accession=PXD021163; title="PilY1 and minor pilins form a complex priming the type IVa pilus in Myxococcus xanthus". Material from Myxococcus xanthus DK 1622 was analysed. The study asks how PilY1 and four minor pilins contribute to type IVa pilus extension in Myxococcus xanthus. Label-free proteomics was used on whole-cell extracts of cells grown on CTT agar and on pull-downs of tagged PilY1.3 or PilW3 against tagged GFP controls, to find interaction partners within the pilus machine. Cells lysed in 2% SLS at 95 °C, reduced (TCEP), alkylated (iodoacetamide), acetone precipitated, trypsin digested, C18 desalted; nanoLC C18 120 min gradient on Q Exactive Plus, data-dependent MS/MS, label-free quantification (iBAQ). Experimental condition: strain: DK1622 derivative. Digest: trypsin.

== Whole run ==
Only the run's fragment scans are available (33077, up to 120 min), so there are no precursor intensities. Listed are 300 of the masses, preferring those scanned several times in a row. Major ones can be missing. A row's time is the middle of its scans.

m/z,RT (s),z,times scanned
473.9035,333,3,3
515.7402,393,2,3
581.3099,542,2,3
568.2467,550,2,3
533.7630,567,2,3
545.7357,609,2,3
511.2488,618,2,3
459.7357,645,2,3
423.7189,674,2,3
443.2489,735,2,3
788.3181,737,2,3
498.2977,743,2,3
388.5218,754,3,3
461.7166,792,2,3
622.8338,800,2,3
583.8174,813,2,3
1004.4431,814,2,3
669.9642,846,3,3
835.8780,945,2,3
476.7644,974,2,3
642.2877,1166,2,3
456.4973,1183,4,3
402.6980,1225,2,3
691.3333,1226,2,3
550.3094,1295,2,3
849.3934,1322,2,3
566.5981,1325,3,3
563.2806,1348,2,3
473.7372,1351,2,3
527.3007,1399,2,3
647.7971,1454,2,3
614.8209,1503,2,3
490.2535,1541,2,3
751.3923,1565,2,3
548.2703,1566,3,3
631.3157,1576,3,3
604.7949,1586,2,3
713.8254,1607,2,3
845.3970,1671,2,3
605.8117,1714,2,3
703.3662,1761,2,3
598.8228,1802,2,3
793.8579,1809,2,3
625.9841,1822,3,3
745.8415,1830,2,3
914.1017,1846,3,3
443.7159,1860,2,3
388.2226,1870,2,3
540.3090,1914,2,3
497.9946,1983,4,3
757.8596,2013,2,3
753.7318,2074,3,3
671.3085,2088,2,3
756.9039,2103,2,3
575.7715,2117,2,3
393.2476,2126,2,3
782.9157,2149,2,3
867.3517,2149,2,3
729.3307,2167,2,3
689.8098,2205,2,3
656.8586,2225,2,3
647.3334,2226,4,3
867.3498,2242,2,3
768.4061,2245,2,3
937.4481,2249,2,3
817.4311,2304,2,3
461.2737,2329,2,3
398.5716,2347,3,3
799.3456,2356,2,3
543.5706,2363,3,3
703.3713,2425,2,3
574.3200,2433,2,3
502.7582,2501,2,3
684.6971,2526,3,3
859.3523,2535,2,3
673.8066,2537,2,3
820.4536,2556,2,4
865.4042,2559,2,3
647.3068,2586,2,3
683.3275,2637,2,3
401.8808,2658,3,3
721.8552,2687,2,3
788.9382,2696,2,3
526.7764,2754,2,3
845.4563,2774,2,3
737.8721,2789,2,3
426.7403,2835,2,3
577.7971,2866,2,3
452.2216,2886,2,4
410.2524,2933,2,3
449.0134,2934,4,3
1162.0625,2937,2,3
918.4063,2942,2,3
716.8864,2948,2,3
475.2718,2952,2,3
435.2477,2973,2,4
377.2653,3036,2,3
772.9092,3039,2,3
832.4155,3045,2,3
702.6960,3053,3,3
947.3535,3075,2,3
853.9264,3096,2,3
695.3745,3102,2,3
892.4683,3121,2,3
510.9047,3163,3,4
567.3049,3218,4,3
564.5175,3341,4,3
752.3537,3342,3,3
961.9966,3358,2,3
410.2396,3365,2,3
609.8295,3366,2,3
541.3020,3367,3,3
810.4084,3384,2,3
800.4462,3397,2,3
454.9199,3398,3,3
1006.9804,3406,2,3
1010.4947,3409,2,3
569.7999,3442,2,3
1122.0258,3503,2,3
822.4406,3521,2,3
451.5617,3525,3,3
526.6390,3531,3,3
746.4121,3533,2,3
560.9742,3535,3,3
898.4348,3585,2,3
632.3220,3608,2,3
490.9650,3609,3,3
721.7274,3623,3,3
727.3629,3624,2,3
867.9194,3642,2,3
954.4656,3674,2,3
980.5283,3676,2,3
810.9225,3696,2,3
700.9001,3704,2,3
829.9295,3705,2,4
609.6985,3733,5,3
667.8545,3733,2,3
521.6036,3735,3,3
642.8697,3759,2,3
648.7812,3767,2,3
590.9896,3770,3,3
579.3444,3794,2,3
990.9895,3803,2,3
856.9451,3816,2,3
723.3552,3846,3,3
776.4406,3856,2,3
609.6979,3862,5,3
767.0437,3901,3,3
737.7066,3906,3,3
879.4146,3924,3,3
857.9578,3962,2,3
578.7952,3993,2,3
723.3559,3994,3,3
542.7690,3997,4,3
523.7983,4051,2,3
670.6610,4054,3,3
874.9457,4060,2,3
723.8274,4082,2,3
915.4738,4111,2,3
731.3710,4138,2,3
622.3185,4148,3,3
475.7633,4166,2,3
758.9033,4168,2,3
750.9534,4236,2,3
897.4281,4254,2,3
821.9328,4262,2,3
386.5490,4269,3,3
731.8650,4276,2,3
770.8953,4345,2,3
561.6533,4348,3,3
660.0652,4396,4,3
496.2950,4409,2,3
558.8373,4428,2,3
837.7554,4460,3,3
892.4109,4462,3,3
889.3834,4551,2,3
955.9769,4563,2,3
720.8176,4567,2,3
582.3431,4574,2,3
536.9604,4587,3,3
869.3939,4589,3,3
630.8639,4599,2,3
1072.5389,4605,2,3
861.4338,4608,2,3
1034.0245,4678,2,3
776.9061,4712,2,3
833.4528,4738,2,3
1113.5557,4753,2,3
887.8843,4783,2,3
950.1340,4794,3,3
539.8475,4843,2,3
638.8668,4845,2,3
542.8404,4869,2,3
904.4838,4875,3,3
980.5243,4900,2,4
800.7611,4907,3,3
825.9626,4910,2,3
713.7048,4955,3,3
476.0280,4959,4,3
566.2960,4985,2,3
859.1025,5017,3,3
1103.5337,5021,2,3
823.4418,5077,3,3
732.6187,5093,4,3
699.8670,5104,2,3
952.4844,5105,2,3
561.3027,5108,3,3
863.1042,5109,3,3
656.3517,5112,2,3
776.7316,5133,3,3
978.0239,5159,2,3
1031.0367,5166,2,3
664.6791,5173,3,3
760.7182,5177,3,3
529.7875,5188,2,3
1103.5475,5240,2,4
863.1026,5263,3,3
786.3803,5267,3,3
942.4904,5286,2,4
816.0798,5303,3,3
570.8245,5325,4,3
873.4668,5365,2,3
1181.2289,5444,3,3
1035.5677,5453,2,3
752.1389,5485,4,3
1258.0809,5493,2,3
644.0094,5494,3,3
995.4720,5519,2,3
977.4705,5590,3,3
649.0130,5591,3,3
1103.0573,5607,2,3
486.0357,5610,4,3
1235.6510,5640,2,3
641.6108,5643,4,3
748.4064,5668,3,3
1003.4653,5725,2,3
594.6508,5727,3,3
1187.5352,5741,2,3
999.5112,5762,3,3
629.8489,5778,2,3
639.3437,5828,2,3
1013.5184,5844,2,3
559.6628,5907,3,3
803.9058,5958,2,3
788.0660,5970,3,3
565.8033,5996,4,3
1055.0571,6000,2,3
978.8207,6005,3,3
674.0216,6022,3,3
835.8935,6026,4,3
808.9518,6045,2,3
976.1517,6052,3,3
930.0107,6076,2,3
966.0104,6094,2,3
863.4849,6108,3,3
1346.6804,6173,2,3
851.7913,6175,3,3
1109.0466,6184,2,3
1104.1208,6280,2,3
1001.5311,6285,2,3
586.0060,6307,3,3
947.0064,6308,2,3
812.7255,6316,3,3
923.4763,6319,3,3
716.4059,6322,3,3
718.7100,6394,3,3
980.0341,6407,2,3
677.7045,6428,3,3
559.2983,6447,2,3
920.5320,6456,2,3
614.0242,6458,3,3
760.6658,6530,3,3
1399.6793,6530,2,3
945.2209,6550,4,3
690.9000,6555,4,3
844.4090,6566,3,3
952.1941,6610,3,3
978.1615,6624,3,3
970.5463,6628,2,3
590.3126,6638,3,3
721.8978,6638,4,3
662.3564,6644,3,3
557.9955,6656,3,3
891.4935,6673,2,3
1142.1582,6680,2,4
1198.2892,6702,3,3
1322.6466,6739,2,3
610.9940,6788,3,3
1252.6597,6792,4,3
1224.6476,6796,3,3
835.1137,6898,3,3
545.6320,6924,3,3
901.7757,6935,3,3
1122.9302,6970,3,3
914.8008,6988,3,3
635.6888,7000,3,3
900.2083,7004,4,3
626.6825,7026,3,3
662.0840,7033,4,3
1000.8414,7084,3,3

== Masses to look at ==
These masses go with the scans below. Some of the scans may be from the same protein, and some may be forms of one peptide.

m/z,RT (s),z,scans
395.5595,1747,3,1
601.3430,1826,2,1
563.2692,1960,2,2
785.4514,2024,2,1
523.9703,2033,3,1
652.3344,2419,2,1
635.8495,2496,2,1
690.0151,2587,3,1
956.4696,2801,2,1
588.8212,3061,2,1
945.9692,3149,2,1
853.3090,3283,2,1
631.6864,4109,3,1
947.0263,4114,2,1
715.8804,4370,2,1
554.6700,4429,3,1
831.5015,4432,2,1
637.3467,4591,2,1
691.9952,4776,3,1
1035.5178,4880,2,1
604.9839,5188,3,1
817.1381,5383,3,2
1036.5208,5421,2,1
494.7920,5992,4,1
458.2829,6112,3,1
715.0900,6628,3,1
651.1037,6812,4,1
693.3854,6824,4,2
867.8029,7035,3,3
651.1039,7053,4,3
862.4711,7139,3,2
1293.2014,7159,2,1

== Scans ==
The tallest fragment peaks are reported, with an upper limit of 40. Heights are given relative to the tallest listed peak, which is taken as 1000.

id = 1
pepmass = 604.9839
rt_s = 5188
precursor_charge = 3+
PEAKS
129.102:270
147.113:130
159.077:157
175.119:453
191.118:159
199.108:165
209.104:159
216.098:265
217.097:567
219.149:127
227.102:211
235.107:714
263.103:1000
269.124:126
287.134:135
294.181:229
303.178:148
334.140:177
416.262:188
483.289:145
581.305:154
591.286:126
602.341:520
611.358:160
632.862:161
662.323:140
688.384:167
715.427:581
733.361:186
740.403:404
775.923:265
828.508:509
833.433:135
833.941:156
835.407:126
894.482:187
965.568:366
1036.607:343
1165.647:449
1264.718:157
Fragment assignments:
175.119	y1
303.178	y2
416.262	y3
602.341	y4
715.427	y5
828.508	y6
965.568	y7
483.289	y7++
1036.607	y8
1165.647	y9
1264.718	y10
632.862	y10++
740.403	y12++
775.923	y13++
833.433	y14++
263.103	b2
334.140	b3
688.384	y11-NH3++
235.107	a2
159.077	int AS
209.104	int AH
216.098	int SQ
269.124	int ASQ-H2O
287.134	int ASQ
833.941	y14++ isotope
Peptide call: FDASQVEAHLIWLQR
Probability: 99%
From: DUF4340 domain-containing protein (MXAN_0446, Q1DF57)

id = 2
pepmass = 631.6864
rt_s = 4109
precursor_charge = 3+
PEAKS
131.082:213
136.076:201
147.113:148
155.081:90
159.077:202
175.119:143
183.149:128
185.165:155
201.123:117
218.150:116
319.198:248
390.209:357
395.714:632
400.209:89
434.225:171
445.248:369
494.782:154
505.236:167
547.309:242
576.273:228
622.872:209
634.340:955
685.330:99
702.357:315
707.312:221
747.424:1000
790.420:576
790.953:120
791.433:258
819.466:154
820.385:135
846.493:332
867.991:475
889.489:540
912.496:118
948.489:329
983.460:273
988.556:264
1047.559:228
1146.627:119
Fragment assignments:
147.113	y1
218.150	y2
319.198	y3
434.225	y4
547.309	y5
634.340	y6
747.424	y7
846.493	y8
790.953	y15++
819.466	y16++
867.991	y17++
159.077	b2
948.489	b10
1047.559	b11
1146.627	b12
201.123	y2-NH3
131.082	a2
155.081	int PG
Peptide call: GTPGPRPLGDVVISLDTAK
Probability: 99%
From: Endoribonuclease YbeY (ybeY, Q1D375)
Probable co-eluting peptide: KQPSFNPIYIMADSGAR (3+, m/z 632.32): y1 175.119, y4 390.209, y5 505.236, y6 576.273, b6 702.357, y7 707.312, b8 912.496, y9 983.460

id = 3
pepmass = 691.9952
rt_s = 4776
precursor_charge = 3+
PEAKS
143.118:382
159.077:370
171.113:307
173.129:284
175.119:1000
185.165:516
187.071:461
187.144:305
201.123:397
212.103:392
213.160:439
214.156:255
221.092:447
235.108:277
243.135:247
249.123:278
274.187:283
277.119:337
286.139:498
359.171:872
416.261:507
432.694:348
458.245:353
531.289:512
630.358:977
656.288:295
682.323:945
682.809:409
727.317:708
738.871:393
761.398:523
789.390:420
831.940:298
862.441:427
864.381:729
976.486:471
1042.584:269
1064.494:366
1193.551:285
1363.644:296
Fragment assignments:
175.119	y1
656.288	y5
727.317	y6
864.381	y7
432.694	y7++
1064.494	y9
1193.551	y10
1363.644	y12
682.323	y12++
738.871	y13++
789.390	y14++
221.092	b2
Peptide call: YGFETLGLESLHASC(+57.02)FSR
Probability: 99%
From: Acetyltransferase, GNAT family (MXAN_3661, Q1D675)

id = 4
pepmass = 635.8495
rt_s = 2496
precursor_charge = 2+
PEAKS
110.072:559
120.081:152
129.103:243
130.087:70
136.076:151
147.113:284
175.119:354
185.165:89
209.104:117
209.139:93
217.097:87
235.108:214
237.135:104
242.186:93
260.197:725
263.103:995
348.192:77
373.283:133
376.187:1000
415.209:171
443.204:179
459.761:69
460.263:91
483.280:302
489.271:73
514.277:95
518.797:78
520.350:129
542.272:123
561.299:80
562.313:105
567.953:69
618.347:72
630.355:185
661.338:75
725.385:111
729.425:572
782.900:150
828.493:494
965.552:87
Fragment assignments:
175.119	y1
630.355	y5
729.425	y6
828.493	y7
965.552	y8
483.280	y8++
518.797	y9++
562.313	y10++
235.108	b2
443.204	b4
542.272	b5
217.097	b2-H2O
415.209	a4
514.277	a5
110.072	immonium H
120.081	immonium F
Peptide call: FSAHVVEQVVR
Probability: 99%
From: DUF4340 domain-containing protein (MXAN_0446, Q1DF57)

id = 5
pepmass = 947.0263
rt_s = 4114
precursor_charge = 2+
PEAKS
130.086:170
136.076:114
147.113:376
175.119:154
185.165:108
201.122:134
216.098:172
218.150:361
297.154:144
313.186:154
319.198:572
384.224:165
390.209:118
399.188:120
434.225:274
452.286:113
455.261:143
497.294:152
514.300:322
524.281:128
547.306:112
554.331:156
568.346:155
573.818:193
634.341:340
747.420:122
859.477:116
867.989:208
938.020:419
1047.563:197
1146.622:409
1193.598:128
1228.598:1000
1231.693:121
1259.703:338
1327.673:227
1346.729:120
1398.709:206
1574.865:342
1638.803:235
Same neutral mass as scan 2, at another charge and at about the same time. The peaks in common include that scan's y1, y2, y3, y4, y5, y6, y7 and y17++.
Fragment assignments:
147.113	y1
218.150	y2
319.198	y3
434.225	y4
547.306	y5
634.341	y6
747.420	y7
867.989	y17++
1047.563	b11
524.281	b11++
1146.622	b12
573.818	b12++
1259.703	b13
1346.729	b14
1574.865	b16
130.086	y1-NH3
201.122	y2-NH3
859.477	y17-NH3++
938.020	p-H2O++
Peptide call: GTPGPRPLGDVVISLDTAK
Probability: 99%
From: Endoribonuclease YbeY (ybeY, Q1D375)
Probable co-eluting peptide: ALGAALAVPC(+57.02)DLTQPQAAK (2+, m/z 948.00): b4 313.186, b5 384.224, y5 514.300, b7 568.346, y11 1228.598, y12 1327.673, y13 1398.709

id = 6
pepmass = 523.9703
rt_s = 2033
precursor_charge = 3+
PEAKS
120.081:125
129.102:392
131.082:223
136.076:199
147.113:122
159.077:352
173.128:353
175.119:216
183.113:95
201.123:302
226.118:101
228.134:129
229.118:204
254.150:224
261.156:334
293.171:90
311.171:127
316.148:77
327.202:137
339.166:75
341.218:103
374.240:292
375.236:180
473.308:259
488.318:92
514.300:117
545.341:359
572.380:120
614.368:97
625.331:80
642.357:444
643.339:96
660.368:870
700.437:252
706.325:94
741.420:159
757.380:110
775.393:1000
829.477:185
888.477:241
Fragment assignments:
147.113	y1
261.156	y2
131.082	y2++
374.240	y3
473.308	y4
572.380	y5
700.437	y7
829.477	y8
514.300	b5
293.171	b6++
642.357	b7
741.420	b8
129.102	y1-H2O
625.331	b7-NH3
228.134	int AGV
327.202	int VIN
Peptide call: KIASNAGVEGAVVINK
Probability: 99%
From: Chaperonin GroEL 1 (groEL1, Q1D3Y5)

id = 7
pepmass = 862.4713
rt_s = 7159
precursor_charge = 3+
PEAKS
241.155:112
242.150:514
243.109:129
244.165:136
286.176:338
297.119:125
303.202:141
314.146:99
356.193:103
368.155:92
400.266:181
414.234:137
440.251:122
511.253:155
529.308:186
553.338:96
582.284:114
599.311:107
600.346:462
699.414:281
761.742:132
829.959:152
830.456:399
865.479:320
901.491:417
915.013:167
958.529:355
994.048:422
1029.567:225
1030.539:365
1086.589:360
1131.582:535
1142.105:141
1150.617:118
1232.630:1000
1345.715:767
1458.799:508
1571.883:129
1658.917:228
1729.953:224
Fragment assignments:
244.165	y2
400.266	y3
529.308	y4
600.346	y5
699.414	y6
830.456	y7
901.491	y8
1030.539	y9
1131.582	y10
1232.630	y11
1345.715	y12
1458.799	y13
1571.883	y14
1658.917	y15
829.959	y15++
1729.953	y16
865.479	y16++
915.013	y17++
958.529	y18++
994.048	y19++
1029.567	y20++
1086.589	y21++
1150.617	y22++
286.176	b3
414.234	b4
599.311	b6
1142.105	y22-NH3++
511.253	b5-NH3
582.284	b6-NH3
242.150	int LQ
243.109	int QN
314.146	int QNA
356.193	int LQN
Peptide call: TALQNAASVASLLLTTEAMVAERPK
Probability: 99%
From: Chaperonin GroEL 1 (groEL1, Q1D3Y5)

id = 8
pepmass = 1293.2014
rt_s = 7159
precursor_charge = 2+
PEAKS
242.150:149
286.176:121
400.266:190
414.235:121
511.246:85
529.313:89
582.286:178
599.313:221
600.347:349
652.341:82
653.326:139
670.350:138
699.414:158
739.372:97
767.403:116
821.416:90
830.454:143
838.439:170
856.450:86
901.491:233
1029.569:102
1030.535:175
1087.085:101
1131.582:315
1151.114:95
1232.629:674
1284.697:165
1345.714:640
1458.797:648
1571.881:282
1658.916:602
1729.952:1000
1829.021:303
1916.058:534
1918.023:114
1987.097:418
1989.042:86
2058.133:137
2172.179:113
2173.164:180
The same neutral mass as scan 7, at another charge and at about the same time. Shared peaks include scan 7's y10, y11, y12, y13, y14, y15, y16 and y20++.
Fragment assignments:
400.266	y3
529.313	y4
600.347	y5
699.414	y6
830.454	y7
901.491	y8
1030.535	y9
1131.582	y10
1232.629	y11
1345.714	y12
1458.797	y13
1571.881	y14
1658.916	y15
1729.952	y16
1829.021	y17
1916.058	y18
1987.097	y19
2058.133	y20
1029.569	y20++
2172.179	y21
286.176	b3
414.235	b4
599.313	b6
670.350	b7
856.450	b9
511.246	b5-NH3
582.286	b6-NH3
652.341	b7-H2O
653.326	b7-NH3
739.372	b8-H2O
838.439	b9-H2O
1284.697	p-NH3++
242.150	int LQ
Peptide call: TALQNAASVASLLLTTEAMVAERPK
Probability: 99%
From: Chaperonin GroEL 1 (groEL1, Q1D3Y5)

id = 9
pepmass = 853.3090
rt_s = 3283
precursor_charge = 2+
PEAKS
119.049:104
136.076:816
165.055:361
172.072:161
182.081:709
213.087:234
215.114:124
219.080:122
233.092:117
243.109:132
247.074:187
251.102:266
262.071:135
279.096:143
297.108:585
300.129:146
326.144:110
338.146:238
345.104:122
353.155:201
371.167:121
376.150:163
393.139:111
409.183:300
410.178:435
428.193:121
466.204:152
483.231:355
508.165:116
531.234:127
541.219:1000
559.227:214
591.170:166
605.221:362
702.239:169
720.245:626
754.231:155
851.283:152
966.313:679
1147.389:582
Fragment assignments:
182.081	y1
297.108	y2
1147.389	y10
172.072	b3
243.109	b4
300.129	b5
371.167	b6
428.193	b7
559.227	b8
279.096	y2-H2O
754.231	y7-H2O
353.155	b6-H2O
410.178	b7-H2O
541.219	b8-H2O
215.114	a4
531.234	a8
213.087	int PD
219.080	int DM-CO
247.074	int DM
345.104	int GGDD
376.150	int PDY
393.139	int DYGG
605.221	int PDYGGD
136.076	immonium Y
Peptide call: GGGAGAGMPDYGGDDMDY
Probability: 90%
From: Chaperonin GroEL 1 (groEL1, Q1D3Y5)

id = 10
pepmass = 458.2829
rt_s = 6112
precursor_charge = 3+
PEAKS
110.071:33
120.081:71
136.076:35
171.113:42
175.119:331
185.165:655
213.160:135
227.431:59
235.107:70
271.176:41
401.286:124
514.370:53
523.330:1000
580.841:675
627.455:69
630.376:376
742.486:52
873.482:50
Fragment assignments:
175.119	y1
401.286	y3
514.370	y4
627.455	y5
742.486	y6
523.330	y8++
580.841	y9++
630.376	y10++
213.160	b2
271.176	y2-NH3
185.165	a2
120.081	immonium F
Peptide call: LVDFRDLLLLR
Probability: 99%
From: DUF4340 domain-containing protein (MXAN_0446, Q1DF57)

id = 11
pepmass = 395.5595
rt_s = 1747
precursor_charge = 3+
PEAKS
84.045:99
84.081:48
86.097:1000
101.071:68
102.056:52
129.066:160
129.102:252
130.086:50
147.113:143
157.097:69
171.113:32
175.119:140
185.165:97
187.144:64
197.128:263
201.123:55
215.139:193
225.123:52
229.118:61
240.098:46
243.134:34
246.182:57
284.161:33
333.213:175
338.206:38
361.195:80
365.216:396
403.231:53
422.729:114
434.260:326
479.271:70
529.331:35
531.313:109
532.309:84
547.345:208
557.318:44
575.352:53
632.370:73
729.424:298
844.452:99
Fragment assignments:
175.119	y1
403.231	y3
632.370	y5
729.424	y6
365.216	y6++
844.452	y7
422.729	y7++
479.271	y8++
557.318	y10++
129.066	b2
101.071	a2
129.102	int GV-CO
157.097	int GV
201.123	int ID-CO
229.118	int ID
84.045	immonium E-H2O
84.081	immonium K-NH3
86.097	immonium L/I
102.056	immonium E
Peptide call: AGVIDPTKVER
Probability: 99%
From: Chaperonin GroEL 1 (groEL1, Q1D3Y5)

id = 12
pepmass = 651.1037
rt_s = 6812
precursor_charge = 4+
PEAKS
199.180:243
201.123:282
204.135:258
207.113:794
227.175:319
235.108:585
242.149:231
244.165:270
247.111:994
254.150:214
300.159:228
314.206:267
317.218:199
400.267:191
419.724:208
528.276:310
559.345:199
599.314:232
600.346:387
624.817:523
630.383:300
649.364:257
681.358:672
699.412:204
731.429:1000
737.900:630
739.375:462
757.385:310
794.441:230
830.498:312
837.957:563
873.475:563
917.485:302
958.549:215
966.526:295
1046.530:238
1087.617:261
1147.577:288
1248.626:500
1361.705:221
Compared with scan 7, this peptide measures about 15.99 Da heavier. The peaks in common include scan 7's b6, y2, y3, y5 and y6. Shifted by that mass: that scan's y8 to 917.485, y9 to 1046.530, y10 to 1147.577, y11 to 1248.626, y12 to 1361.705.
Fragment assignments:
244.165	y2
400.267	y3
600.346	y5
699.412	y6
917.485	y8
1046.530	y9
1147.577	y10
1248.626	y11
624.817	y11++
1361.705	y12
681.358	y12++
737.900	y13++
794.441	y14++
837.957	y15++
873.475	y16++
966.526	y18++
528.276	b5
599.314	b6
757.385	b8
739.375	b8-H2O
199.180	int LL-CO
201.123	int SL
227.175	int LL
242.149	int LQ
247.111	int M(+15.99)V
314.206	int SLL
Peptide call: TALQNAASVASLLLTTEAM(+15.99)VAERPK
Probability: 99%
From: Chaperonin GroEL 1 (groEL1, Q1D3Y5)
Probable co-eluting peptide: SFVDESSIEQVTAELLGK (3+, m/z 651.33): y2 204.135, b2 235.108, y3 317.218, y5 559.345, y6 630.383, y7 731.429, y8 830.498

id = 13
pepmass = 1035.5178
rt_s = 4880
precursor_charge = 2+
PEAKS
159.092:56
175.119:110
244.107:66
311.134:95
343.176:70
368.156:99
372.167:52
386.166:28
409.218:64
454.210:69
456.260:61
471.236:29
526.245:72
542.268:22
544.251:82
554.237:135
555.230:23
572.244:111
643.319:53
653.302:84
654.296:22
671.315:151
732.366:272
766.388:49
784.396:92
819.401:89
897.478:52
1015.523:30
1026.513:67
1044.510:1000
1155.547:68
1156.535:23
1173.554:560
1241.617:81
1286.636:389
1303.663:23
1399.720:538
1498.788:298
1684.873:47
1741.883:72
Fragment assignments:
175.119	y1
409.218	y3
732.366	y6
819.401	y7
1044.510	y9
1173.554	y10
1286.636	y11
1399.720	y12
1498.788	y13
1684.873	y14
1741.883	y15
386.166	b4
572.244	b5
671.315	b6
784.396	b7
897.478	b8
1026.513	b9
1155.547	y10-H2O
1156.535	y10-NH3
311.134	b3-H2O
368.156	b4-H2O
554.237	b5-H2O
653.302	b6-H2O
654.296	b6-NH3
766.388	b7-H2O
544.251	a5
643.319	a6
244.107	int GW
343.176	int GWV
372.167	int QGW
456.260	int GWVL
471.236	int QGWV
159.092	immonium W
Peptide call: EAQGWVLIEPQSPPESFR
Probability: 99%
From: DUF4340 domain-containing protein (MXAN_0446, Q1DF57)

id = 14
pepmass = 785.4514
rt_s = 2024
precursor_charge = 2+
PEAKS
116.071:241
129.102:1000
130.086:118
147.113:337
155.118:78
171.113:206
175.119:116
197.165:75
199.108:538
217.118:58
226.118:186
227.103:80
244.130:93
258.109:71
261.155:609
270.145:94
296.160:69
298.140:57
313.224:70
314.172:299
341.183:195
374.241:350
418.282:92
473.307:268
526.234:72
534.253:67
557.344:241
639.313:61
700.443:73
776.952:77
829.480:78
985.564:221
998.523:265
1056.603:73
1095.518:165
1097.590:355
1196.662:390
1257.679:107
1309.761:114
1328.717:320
Same neutral mass as scan 6, in a different charge state and at about the same time. Recurring here: that scan's y1, y2, y3, y4, y7 and y8.
Fragment assignments:
147.113	y1
261.155	y2
374.241	y3
473.307	y4
700.443	y7
829.480	y8
985.564	y10
1056.603	y11
1257.679	y13
1328.717	y14
313.224	b3
998.523	b11
1097.590	b12
1196.662	b13
1309.761	b14
129.102	y1-H2O
130.086	y1-NH3
244.130	y2-NH3
171.113	int AV
258.109	int EGA
Peptide call: KIASNAGVEGAVVINK
Probability: 99%
From: Chaperonin GroEL 1 (groEL1, Q1D3Y5)

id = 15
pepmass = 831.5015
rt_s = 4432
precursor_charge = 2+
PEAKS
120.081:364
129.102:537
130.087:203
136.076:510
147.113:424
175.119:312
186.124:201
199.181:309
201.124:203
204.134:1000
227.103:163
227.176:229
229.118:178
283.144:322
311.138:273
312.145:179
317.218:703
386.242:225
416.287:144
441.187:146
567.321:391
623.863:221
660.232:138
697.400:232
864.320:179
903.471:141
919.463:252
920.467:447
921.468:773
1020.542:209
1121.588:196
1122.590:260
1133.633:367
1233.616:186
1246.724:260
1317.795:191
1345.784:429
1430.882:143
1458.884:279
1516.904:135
Fragment assignments:
147.113	y1
204.134	y2
317.218	y3
416.287	y4
227.176	b2
697.400	b6
1133.633	b10
567.321	b10++
1246.724	b11
623.863	b11++
1345.784	b12
129.102	y1-H2O
130.087	y1-NH3
186.124	y2-H2O
199.181	a2
1317.795	a12
Peptide call: ILQEGRPPLELVLGK
Probability: 98%
From: DUF4340 domain-containing protein (MXAN_0446, Q1DF57)

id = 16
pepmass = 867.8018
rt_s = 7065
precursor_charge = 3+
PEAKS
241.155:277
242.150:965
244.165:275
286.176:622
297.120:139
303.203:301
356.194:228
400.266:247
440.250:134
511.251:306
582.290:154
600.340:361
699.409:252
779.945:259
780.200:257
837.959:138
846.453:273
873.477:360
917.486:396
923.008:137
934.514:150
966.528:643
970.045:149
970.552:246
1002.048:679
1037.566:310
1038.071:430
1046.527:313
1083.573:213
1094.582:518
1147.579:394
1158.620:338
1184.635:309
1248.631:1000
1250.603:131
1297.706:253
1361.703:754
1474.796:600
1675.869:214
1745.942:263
Same neutral mass as scan 12, at another charge, but 4 min later. Recurring here: that scan's y8, y9, y10, y11, y12, y15++, y16++ and y18++.
Fragment assignments:
244.165	y2
400.266	y3
600.340	y5
699.409	y6
846.453	y7
917.486	y8
1046.527	y9
1147.579	y10
1248.631	y11
1361.703	y12
1474.796	y13
837.959	y15++
1745.942	y16
873.477	y16++
923.008	y17++
966.528	y18++
1002.048	y19++
1037.566	y20++
1094.582	y21++
1158.620	y22++
286.176	b3
1083.573	y10-CH4SO
1184.635	y11-CH4SO
1297.706	y12-CH4SO
970.045	y19-CH4SO++
511.251	b5-NH3
582.290	b6-NH3
242.150	int LQ
356.194	int LQN
970.552	y19-CH4SO++ isotope
1038.071	y20++ isotope
Peptide call: TALQNAASVASLLLTTEAM(+15.99)VAERPK
Probability: 99%
From: Chaperonin GroEL 1 (groEL1, Q1D3Y5)

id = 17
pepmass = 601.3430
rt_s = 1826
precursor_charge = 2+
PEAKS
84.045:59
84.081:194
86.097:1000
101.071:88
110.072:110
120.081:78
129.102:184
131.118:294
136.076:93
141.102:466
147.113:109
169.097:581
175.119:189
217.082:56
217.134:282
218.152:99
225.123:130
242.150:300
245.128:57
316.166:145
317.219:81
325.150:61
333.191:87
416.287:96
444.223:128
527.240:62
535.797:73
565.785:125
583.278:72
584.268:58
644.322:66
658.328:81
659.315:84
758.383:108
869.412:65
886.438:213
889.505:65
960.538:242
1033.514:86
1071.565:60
Fragment assignments:
147.113	y1
218.152	y2
317.219	y3
416.287	y4
889.505	y9
960.538	y10
242.150	b2
129.102	y1-H2O
1071.565	y11-NH3
535.797	y11-H2O++
225.123	b2-NH3
84.045	immonium Q-NH3
84.081	immonium K-NH3
86.097	immonium L/I
101.071	immonium Q
Peptide call: IQAGDTTVVVAK
Probability: 99%
From: DUF4340 domain-containing protein (MXAN_0446, Q1DF57)

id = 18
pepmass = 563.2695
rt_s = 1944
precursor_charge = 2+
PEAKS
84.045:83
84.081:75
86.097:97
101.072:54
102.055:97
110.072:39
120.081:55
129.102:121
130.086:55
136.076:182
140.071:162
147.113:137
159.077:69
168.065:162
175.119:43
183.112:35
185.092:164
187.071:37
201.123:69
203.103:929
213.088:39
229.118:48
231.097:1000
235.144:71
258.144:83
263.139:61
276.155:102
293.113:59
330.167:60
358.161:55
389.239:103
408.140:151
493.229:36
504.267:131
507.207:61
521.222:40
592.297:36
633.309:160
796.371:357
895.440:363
Fragment assignments:
147.113	y1
276.155	y2
389.239	y3
504.267	y4
633.309	y5
796.371	y6
895.440	y7
231.097	b2
330.167	b3
493.229	b4
129.102	y1-H2O
130.086	y1-NH3
258.144	y2-H2O
213.088	b2-H2O
203.103	a2
201.123	int EV-CO
229.118	int EV
235.144	int VY-CO
263.139	int VY
293.113	int YE
358.161	int EDL
408.140	int YED
507.207	int VYED
521.222	int EVYE
84.045	immonium E-H2O
84.081	immonium K-NH3
86.097	immonium L/I
102.055	immonium E
136.076	immonium Y
Peptide call: TEVYEDLEK
Probability: 99%
From: Chaperonin GroEL 1 (groEL1, Q1D3Y5)

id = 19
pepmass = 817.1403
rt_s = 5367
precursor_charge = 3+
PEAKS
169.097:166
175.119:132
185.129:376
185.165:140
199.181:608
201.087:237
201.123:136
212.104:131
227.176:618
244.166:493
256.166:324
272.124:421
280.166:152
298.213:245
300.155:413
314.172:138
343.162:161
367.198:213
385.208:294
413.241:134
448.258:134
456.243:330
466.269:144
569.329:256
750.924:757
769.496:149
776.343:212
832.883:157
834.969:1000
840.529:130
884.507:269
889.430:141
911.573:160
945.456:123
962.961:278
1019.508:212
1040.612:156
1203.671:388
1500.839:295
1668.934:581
Fragment assignments:
244.166	y2
769.496	y7
840.529	y8
911.573	y9
1040.612	y10
1203.671	y11
1500.839	y14
750.924	y14++
1668.934	y16
834.969	y16++
884.507	y17++
227.176	b2
298.213	b3
569.329	b6
199.181	a2
169.097	int PA
185.129	int LA
201.087	int AE
201.123	int TV
256.166	int AAL
272.124	int AEA
314.172	int LAE
343.162	int AEAA
367.198	int PAPT
385.208	int LAEA
466.269	int PAPTV
Peptide call: LLAEAALVPAPTVYEAAGLNLKPK
Probability: 99%
From: Uncharacterized protein (MXAN_3056, Q1D7V9)

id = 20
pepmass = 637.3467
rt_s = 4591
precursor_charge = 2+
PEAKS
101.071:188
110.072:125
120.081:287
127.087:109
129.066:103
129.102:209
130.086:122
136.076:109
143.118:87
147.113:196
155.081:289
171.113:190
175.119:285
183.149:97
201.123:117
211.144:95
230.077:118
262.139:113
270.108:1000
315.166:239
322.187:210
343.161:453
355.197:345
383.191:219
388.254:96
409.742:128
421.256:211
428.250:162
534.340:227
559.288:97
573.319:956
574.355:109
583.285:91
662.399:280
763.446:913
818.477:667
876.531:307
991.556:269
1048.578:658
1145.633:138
Fragment assignments:
175.119	y1
322.187	y2
421.256	y3
534.340	y4
662.399	y5
763.446	y6
876.531	y7
991.556	y8
1048.578	y9
1145.633	y10
573.319	y10++
129.066	b2
101.071	a2
127.087	int PG-CO
155.081	int PG
270.108	int PGD
383.191	int PGDI
120.081	immonium F
Peptide call: GAPGDITQLVFR
Probability: 99%
From: DUF4340 domain-containing protein (MXAN_0446, Q1DF57)

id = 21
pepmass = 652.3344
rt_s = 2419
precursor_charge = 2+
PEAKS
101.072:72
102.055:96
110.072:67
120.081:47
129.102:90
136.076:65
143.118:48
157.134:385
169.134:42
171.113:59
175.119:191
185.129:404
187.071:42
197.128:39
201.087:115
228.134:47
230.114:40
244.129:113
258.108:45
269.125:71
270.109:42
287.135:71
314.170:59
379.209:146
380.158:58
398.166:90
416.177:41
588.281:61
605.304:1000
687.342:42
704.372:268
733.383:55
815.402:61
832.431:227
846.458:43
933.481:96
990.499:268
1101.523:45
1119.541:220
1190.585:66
Fragment assignments:
175.119	y1
379.209	y3
605.304	y5
704.372	y6
832.431	y7
933.481	y8
990.499	y9
1119.541	y10
1190.585	y11
185.129	b2
314.170	b3
588.281	y5-NH3
687.342	y6-NH3
815.402	y7-NH3
1101.523	y10-H2O
157.134	a2
169.134	int VP-CO
187.071	int EG
197.128	int VP
201.087	int AE
228.134	int QV
230.114	int TQ
258.108	int AEG
269.125	int GTQ-H2O
287.135	int GTQ
416.177	int EGTQ
101.072	immonium Q
102.055	immonium E
120.081	immonium F
Peptide call: LAEGTQVPEGFR
Probability: 99%
From: DUF4340 domain-containing protein (MXAN_0446, Q1DF57)

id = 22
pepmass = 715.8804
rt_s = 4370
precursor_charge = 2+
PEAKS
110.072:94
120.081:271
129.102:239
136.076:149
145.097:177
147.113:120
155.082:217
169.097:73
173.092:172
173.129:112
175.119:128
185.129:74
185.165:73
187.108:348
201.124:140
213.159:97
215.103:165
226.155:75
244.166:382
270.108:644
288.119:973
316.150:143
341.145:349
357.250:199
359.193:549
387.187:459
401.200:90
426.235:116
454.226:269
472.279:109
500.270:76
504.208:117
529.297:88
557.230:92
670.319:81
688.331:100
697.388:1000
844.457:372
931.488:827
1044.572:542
Fragment assignments:
147.113	y1
244.166	y2
357.250	y3
472.279	y4
529.297	y5
697.388	y7
844.457	y8
931.488	y9
1044.572	y10
173.092	b2
288.119	b3
387.187	b4
500.270	b5
129.102	y1-H2O
226.155	y2-H2O
155.082	b2-H2O
270.108	b3-H2O
145.097	a2
359.193	a4
169.097	int PA
173.129	int LS-CO
185.165	int VL-CO
187.108	int DV-CO
201.124	int LS
213.159	int VL
215.103	int DV
316.150	int TDV
341.145	int PAGD
454.226	int PAGDL
120.081	immonium F
Peptide call: ATDVLSFPAGDLPK
Probability: 99%
From: Endoribonuclease YbeY (ybeY, Q1D375)

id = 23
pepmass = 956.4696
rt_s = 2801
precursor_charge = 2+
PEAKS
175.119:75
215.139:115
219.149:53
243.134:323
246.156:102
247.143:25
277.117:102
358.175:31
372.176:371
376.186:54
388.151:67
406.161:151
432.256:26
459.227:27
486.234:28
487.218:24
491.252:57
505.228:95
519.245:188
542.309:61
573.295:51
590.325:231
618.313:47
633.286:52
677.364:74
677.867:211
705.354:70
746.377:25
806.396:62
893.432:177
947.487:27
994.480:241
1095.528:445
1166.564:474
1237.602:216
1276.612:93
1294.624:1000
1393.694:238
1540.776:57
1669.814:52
Fragment assignments:
175.119	y1
246.156	y2
432.256	y4
590.325	y6
705.354	y7
806.396	y8
893.432	y9
994.480	y10
1095.528	y11
1166.564	y12
1237.602	y13
1294.624	y14
1393.694	y15
1669.814	y17
243.134	b2
372.176	b3
519.245	b4
618.313	b5
746.377	b7
573.295	y6-NH3
1276.612	y14-H2O
215.139	a2
491.252	a4
219.149	int FV-CO
247.143	int FV
277.117	int EF
358.175	int EFV-H2O
376.186	int EFV
388.151	int EEF-H2O
406.161	int EEF
505.228	int EEFV
Peptide call: IEEFVGAATTSTDSASVAR
Probability: 99%
From: Endoribonuclease YbeY (ybeY, Q1D375)

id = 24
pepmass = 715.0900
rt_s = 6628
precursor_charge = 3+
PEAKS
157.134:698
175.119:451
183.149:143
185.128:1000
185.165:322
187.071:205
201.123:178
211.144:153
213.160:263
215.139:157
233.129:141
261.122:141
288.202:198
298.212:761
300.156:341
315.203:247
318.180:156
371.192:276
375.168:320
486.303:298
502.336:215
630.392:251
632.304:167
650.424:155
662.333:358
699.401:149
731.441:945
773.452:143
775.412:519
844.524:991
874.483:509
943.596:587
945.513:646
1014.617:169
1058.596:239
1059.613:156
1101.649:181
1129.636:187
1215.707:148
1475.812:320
Fragment assignments:
175.119	y1
288.202	y2
502.336	y4
630.392	y5
731.441	y6
844.524	y7
943.596	y8
1215.707	y11
1475.812	y13
185.128	b2
298.212	b3
650.424	b7-H2O
157.134	a2
183.149	int LP-CO
185.165	int LV-CO
211.144	int LP
213.160	int LV
215.139	int TL
233.129	int PY-CO
261.122	int PY
375.168	int PYN
632.304	int PYNSAV
Peptide call: AILVGTLPYNSAVLTQTLLR
Probability: 99%
From: Glycosyl transferase, group 2 family protein (MXAN_1036, Q1DDH6)

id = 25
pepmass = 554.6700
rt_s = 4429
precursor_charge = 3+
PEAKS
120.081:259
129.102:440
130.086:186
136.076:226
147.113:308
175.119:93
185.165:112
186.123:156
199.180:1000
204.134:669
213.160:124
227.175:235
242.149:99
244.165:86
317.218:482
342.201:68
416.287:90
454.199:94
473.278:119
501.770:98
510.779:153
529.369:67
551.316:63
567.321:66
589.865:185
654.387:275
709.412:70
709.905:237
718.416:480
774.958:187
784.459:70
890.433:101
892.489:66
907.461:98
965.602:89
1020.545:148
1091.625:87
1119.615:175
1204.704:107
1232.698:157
Same neutral mass as scan 15, in a different charge state and at about the same time. Shared peaks include that scan's b2, b10++, y1, y2, y3 and y4.
Fragment assignments:
147.113	y1
204.134	y2
317.218	y3
416.287	y4
529.369	y5
965.602	y9
589.865	y11++
654.387	y12++
718.416	y13++
774.958	y14++
227.175	b2
567.321	b10++
129.102	y1-H2O
130.086	y1-NH3
186.123	y2-H2O
709.412	y13-H2O++
709.905	y13-NH3++
199.180	a2
185.165	int LV-CO
213.160	int LV
242.149	int LQ
342.201	int ELV
Peptide call: ILQEGRPPLELVLGK
Probability: 95%
From: DUF4340 domain-containing protein (MXAN_0446, Q1DF57)

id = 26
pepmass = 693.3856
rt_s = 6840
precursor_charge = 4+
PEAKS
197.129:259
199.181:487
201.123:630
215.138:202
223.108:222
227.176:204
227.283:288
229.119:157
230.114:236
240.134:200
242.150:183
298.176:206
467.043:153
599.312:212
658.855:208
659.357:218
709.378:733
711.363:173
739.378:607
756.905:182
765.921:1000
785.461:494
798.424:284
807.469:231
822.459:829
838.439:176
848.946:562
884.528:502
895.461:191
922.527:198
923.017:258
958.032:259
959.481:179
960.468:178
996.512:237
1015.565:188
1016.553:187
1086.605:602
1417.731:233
Against scan 7, this peptide measures about 185.12 Da heavier. Shared peaks include scan 7's b6. Moved by the same mass: that scan's y5 to 785.461 (y7 here), y6 to 884.528 (y8 here), y7 to 1015.565 (y9 here), y8 to 1086.605 (y10 here), y11 to 1417.731 (y13 here).
Fragment assignments:
785.461	y7
884.528	y8
1015.565	y9
1086.605	y10
658.855	y12++
1417.731	y13
709.378	y13++
765.921	y14++
822.459	y15++
922.527	y17++
958.032	y18++
599.312	b6
756.905	y14-H2O++
739.378	b8-H2O
838.439	b9-H2O
996.512	b11-H2O
197.129	int LT-H2O
199.181	int LL-CO
201.123	int SL
215.138	int LT
227.176	int LL
230.114	int AAS
242.150	int LQ
659.357	y12++ isotope
Peptide call: TALQNAASVASLLLTTEAMVAERPKGK
Probability: 90%
From: Chaperonin GroEL 1 (groEL1, Q1D3Y5)

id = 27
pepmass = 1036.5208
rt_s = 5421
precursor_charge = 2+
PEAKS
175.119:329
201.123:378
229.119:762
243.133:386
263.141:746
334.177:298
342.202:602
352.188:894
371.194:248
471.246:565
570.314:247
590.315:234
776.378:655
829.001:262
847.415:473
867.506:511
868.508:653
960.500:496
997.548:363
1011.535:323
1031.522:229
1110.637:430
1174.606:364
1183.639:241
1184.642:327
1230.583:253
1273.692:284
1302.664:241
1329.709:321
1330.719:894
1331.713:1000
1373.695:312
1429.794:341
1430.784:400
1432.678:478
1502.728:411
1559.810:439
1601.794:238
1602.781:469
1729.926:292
Fragment assignments:
590.315	y6
776.378	y8
847.415	y9
960.500	y10
1174.606	y12
1302.664	y13
1373.695	y14
1502.728	y15
1601.794	y16
229.119	b2
342.202	b3
471.246	b4
570.314	b5
201.123	a2
371.194	int LAGE
Peptide call: DLLEVEAQDVLAGEAATEAK
Probability: 99%
From: DUF4340 domain-containing protein (MXAN_0446, Q1DF57)

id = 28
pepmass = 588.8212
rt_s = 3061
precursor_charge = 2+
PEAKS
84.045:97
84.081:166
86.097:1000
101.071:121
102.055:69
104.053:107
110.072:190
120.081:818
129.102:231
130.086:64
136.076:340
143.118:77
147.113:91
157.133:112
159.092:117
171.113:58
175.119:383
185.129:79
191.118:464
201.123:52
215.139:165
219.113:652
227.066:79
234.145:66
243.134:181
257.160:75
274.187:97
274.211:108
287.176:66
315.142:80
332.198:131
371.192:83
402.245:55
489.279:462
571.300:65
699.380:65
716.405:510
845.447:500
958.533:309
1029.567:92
Fragment assignments:
175.119	y1
274.187	y2
402.245	y3
489.279	y4
716.405	y6
845.447	y7
958.533	y8
1029.567	y9
219.113	b2
332.198	b3
257.160	y2-NH3
699.380	y6-NH3
191.118	a2
157.133	int AL-CO
185.129	int AL
215.139	int LE-CO
243.134	int LE
371.192	int LEQ
84.045	immonium E-H2O
86.097	immonium L/I
101.071	immonium Q
102.055	immonium E
120.081	immonium F
Peptide call: FALEQVSQVR
Probability: 99%
From: DUF4340 domain-containing protein (MXAN_0446, Q1DF57)

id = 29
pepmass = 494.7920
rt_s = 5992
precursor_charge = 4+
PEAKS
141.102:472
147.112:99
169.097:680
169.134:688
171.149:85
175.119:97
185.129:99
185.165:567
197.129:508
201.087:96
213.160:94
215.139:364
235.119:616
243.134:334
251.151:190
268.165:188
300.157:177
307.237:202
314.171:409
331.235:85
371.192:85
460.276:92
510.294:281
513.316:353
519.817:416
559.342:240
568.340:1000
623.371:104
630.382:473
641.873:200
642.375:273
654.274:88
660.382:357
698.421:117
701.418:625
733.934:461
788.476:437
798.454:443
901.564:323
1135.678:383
Fragment assignments:
175.119	y1
513.316	y4
660.382	y5
788.476	y6
901.564	y7
519.817	y8++
1135.678	y9
568.340	y9++
641.873	y10++
698.421	y11++
733.934	y12++
798.454	y13++
169.097	b2
268.165	b3
510.294	b5
141.102	a2
169.134	int PV-CO
185.129	int AL
185.165	int VI-CO
197.129	int PV
201.087	int EA
213.160	int VI
215.139	int IE-CO
235.119	int PH
243.134	int IE
251.151	int HL
314.171	int IEA
623.371	int PHLKF
642.375	y10++ isotope
Peptide call: APVIEALFPHLKFPQLR
Probability: 99%
From: Uncharacterized protein (MXAN_3056, Q1D7V9)
Probable co-eluting peptide: NADLDAALAAVEALK (3+, m/z 495.60): y1 147.112, y3 331.235, y4 460.276, y5 559.342, y6 630.382, y7 701.418

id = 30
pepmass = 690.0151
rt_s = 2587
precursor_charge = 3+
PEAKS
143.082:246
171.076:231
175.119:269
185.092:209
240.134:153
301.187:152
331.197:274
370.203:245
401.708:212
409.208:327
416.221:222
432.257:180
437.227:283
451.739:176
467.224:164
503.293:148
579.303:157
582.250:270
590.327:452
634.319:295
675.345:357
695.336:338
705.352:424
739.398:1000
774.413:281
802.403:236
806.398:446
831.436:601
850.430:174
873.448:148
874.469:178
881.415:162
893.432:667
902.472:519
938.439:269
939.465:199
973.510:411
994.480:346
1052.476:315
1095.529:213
Against scan 23, this peptide measures about 156.10 Da heavier. Shared peaks include scan 23's y1, y4, y6, y7, y8, y9, y10 and y11. Moved by the same mass: scan 23's b4 to 675.345 (b5 here), b5 to 774.413 (b6 here), b7 to 902.472 (b8 here).
Fragment assignments:
175.119	y1
432.257	y4
503.293	y5
590.327	y6
705.352	y7
806.398	y8
893.432	y9
994.480	y10
1095.529	y11
675.345	b5
774.413	b6
831.436	b7
416.221	b7++
902.472	b8
451.739	b8++
973.510	b9
579.303	b11-H2O++
143.082	int AA
Peptide call: RIEEFVGAATTSTDSASVAR
Probability: 99%
From: Endoribonuclease YbeY (ybeY, Q1D375)

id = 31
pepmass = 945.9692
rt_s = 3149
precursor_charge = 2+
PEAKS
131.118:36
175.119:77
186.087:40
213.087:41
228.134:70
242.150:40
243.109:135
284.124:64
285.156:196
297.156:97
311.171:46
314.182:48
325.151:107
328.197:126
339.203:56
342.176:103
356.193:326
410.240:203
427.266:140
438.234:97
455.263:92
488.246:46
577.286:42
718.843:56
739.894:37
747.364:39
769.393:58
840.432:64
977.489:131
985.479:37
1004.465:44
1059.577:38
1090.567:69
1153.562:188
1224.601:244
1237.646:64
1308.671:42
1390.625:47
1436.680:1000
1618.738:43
Fragment assignments:
175.119	y1
985.479	y8
1153.562	y10
577.286	y10++
1224.601	y11
1436.680	y13
718.843	y13++
285.156	b3
356.193	b4
455.263	b5
438.234	b5-NH3
328.197	a4
427.266	a5
186.087	int NA
213.087	int PD
243.109	int GNA
284.124	int PDA
297.156	int APAG
342.176	int GNAV
Peptide call: LGNAVPDAPAGYQEVYAR
Probability: 90%
From: DUF4340 domain-containing protein (MXAN_0446, Q1DF57)

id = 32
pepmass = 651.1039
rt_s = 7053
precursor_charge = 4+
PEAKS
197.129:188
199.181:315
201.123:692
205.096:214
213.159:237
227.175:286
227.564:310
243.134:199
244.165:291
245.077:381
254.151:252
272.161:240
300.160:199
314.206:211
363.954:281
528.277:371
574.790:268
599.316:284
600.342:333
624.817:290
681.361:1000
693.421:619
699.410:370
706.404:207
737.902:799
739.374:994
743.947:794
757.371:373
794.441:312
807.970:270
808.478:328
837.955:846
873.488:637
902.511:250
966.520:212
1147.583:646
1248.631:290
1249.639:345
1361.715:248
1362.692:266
The same precursor as scan 12, but 4 min later. Recurring here: scan 12's y11++, y12, y12++, y13++, y14++, y15++, y16++ and y18++.
Fragment assignments:
244.165	y2
600.342	y5
699.410	y6
1147.583	y10
1248.631	y11
624.817	y11++
1361.715	y12
681.361	y12++
737.902	y13++
794.441	y14++
837.955	y15++
873.488	y16++
966.520	y18++
528.277	b5
599.316	b6
757.371	b8
739.374	b8-H2O
199.181	int LL-CO
201.123	int SL
227.175	int LL
254.151	int ASL-H2O
272.161	int ASL
314.206	int SLL
1249.639	y11 isotope
Peptide call: TALQNAASVASLLLTTEAM(+15.99)VAERPK
Probability: 99%
From: Chaperonin GroEL 1 (groEL1, Q1D3Y5)

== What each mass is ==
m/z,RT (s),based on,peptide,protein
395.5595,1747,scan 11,AGVIDPTKVER,groEL1
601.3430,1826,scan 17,IQAGDTTVVVAK,DUF4340 domain-containing protein (Q1DF57)
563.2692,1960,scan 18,TEVYEDLEK,groEL1
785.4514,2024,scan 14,KIASNAGVEGAVVINK,groEL1
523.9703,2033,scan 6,KIASNAGVEGAVVINK,groEL1
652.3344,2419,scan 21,LAEGTQVPEGFR,DUF4340 domain-containing protein (Q1DF57)
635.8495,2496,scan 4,FSAHVVEQVVR,DUF4340 domain-containing protein (Q1DF57)
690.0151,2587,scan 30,RIEEFVGAATTSTDSASVAR,ybeY
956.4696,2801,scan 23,IEEFVGAATTSTDSASVAR,ybeY
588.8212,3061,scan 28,FALEQVSQVR,DUF4340 domain-containing protein (Q1DF57)
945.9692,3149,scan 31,LGNAVPDAPAGYQEVYAR,DUF4340 domain-containing protein (Q1DF57)
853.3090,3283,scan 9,GGGAGAGMPDYGGDDMDY,groEL1
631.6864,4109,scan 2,GTPGPRPLGDVVISLDTAK,ybeY
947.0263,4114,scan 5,GTPGPRPLGDVVISLDTAK,ybeY
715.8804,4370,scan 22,ATDVLSFPAGDLPK,ybeY
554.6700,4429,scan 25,ILQEGRPPLELVLGK,DUF4340 domain-containing protein (Q1DF57)
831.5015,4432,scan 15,ILQEGRPPLELVLGK,DUF4340 domain-containing protein (Q1DF57)
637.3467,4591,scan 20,GAPGDITQLVFR,DUF4340 domain-containing protein (Q1DF57)
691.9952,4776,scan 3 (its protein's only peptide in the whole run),YGFETLGLESLHASC(+57.02)FSR,"Acetyltransferase, GNAT family (Q1D675) (rests on one peptide)"
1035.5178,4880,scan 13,EAQGWVLIEPQSPPESFR,DUF4340 domain-containing protein (Q1DF57)
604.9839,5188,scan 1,FDASQVEAHLIWLQR,DUF4340 domain-containing protein (Q1DF57)
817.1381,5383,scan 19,LLAEAALVPAPTVYEAAGLNLKPK,Uncharacterized protein (Q1D7V9)
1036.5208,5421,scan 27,DLLEVEAQDVLAGEAATEAK,DUF4340 domain-containing protein (Q1DF57)
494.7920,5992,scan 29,APVIEALFPHLKFPQLR,Uncharacterized protein (Q1D7V9)
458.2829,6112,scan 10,LVDFRDLLLLR,DUF4340 domain-containing protein (Q1DF57)
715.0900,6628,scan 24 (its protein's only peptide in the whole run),AILVGTLPYNSAVLTQTLLR,"Glycosyl transferase, group 2 family protein (Q1DDH6) (rests on one peptide)"
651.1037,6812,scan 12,TALQNAASVASLLLTTEAM(+15.99)VAERPK,groEL1
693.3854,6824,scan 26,TALQNAASVASLLLTTEAMVAERPKGK,groEL1
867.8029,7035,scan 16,TALQNAASVASLLLTTEAM(+15.99)VAERPK,groEL1
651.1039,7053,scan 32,TALQNAASVASLLLTTEAM(+15.99)VAERPK,groEL1
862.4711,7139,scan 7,TALQNAASVASLLLTTEAMVAERPK,groEL1
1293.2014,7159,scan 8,TALQNAASVASLLLTTEAMVAERPK,groEL1

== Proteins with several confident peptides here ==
- Scans 1, 4, 10, 13, 15, 17, 20, 21, 25, 27, 28 and 31: 11 peptides of DUF4340 domain-containing protein (MXAN_0446, Q1DF57). These scans cover residues 126-140, 184-195, 215-257, 316-381 and 420-437 of its 465 residues.
- Scans 2, 5, 22, 23 and 30: 4 peptides of Endoribonuclease YbeY (ybeY, Q1D375). These scans cover residues 25-44 and 192-224 of its 294 residues.
- Scans 6, 7, 8, 9, 11, 12, 14, 16, 18, 26 and 32: 6 peptides of Chaperonin GroEL 1 (groEL1, Q1D3Y5). These scans cover residues 452-467, 481-527 and 530-547 of its 547 residues.
- Scans 19 and 29: 2 peptides of Uncharacterized protein (MXAN_3056, Q1D7V9). These scans cover residues 114-130 and 216-239 of its 479 residues.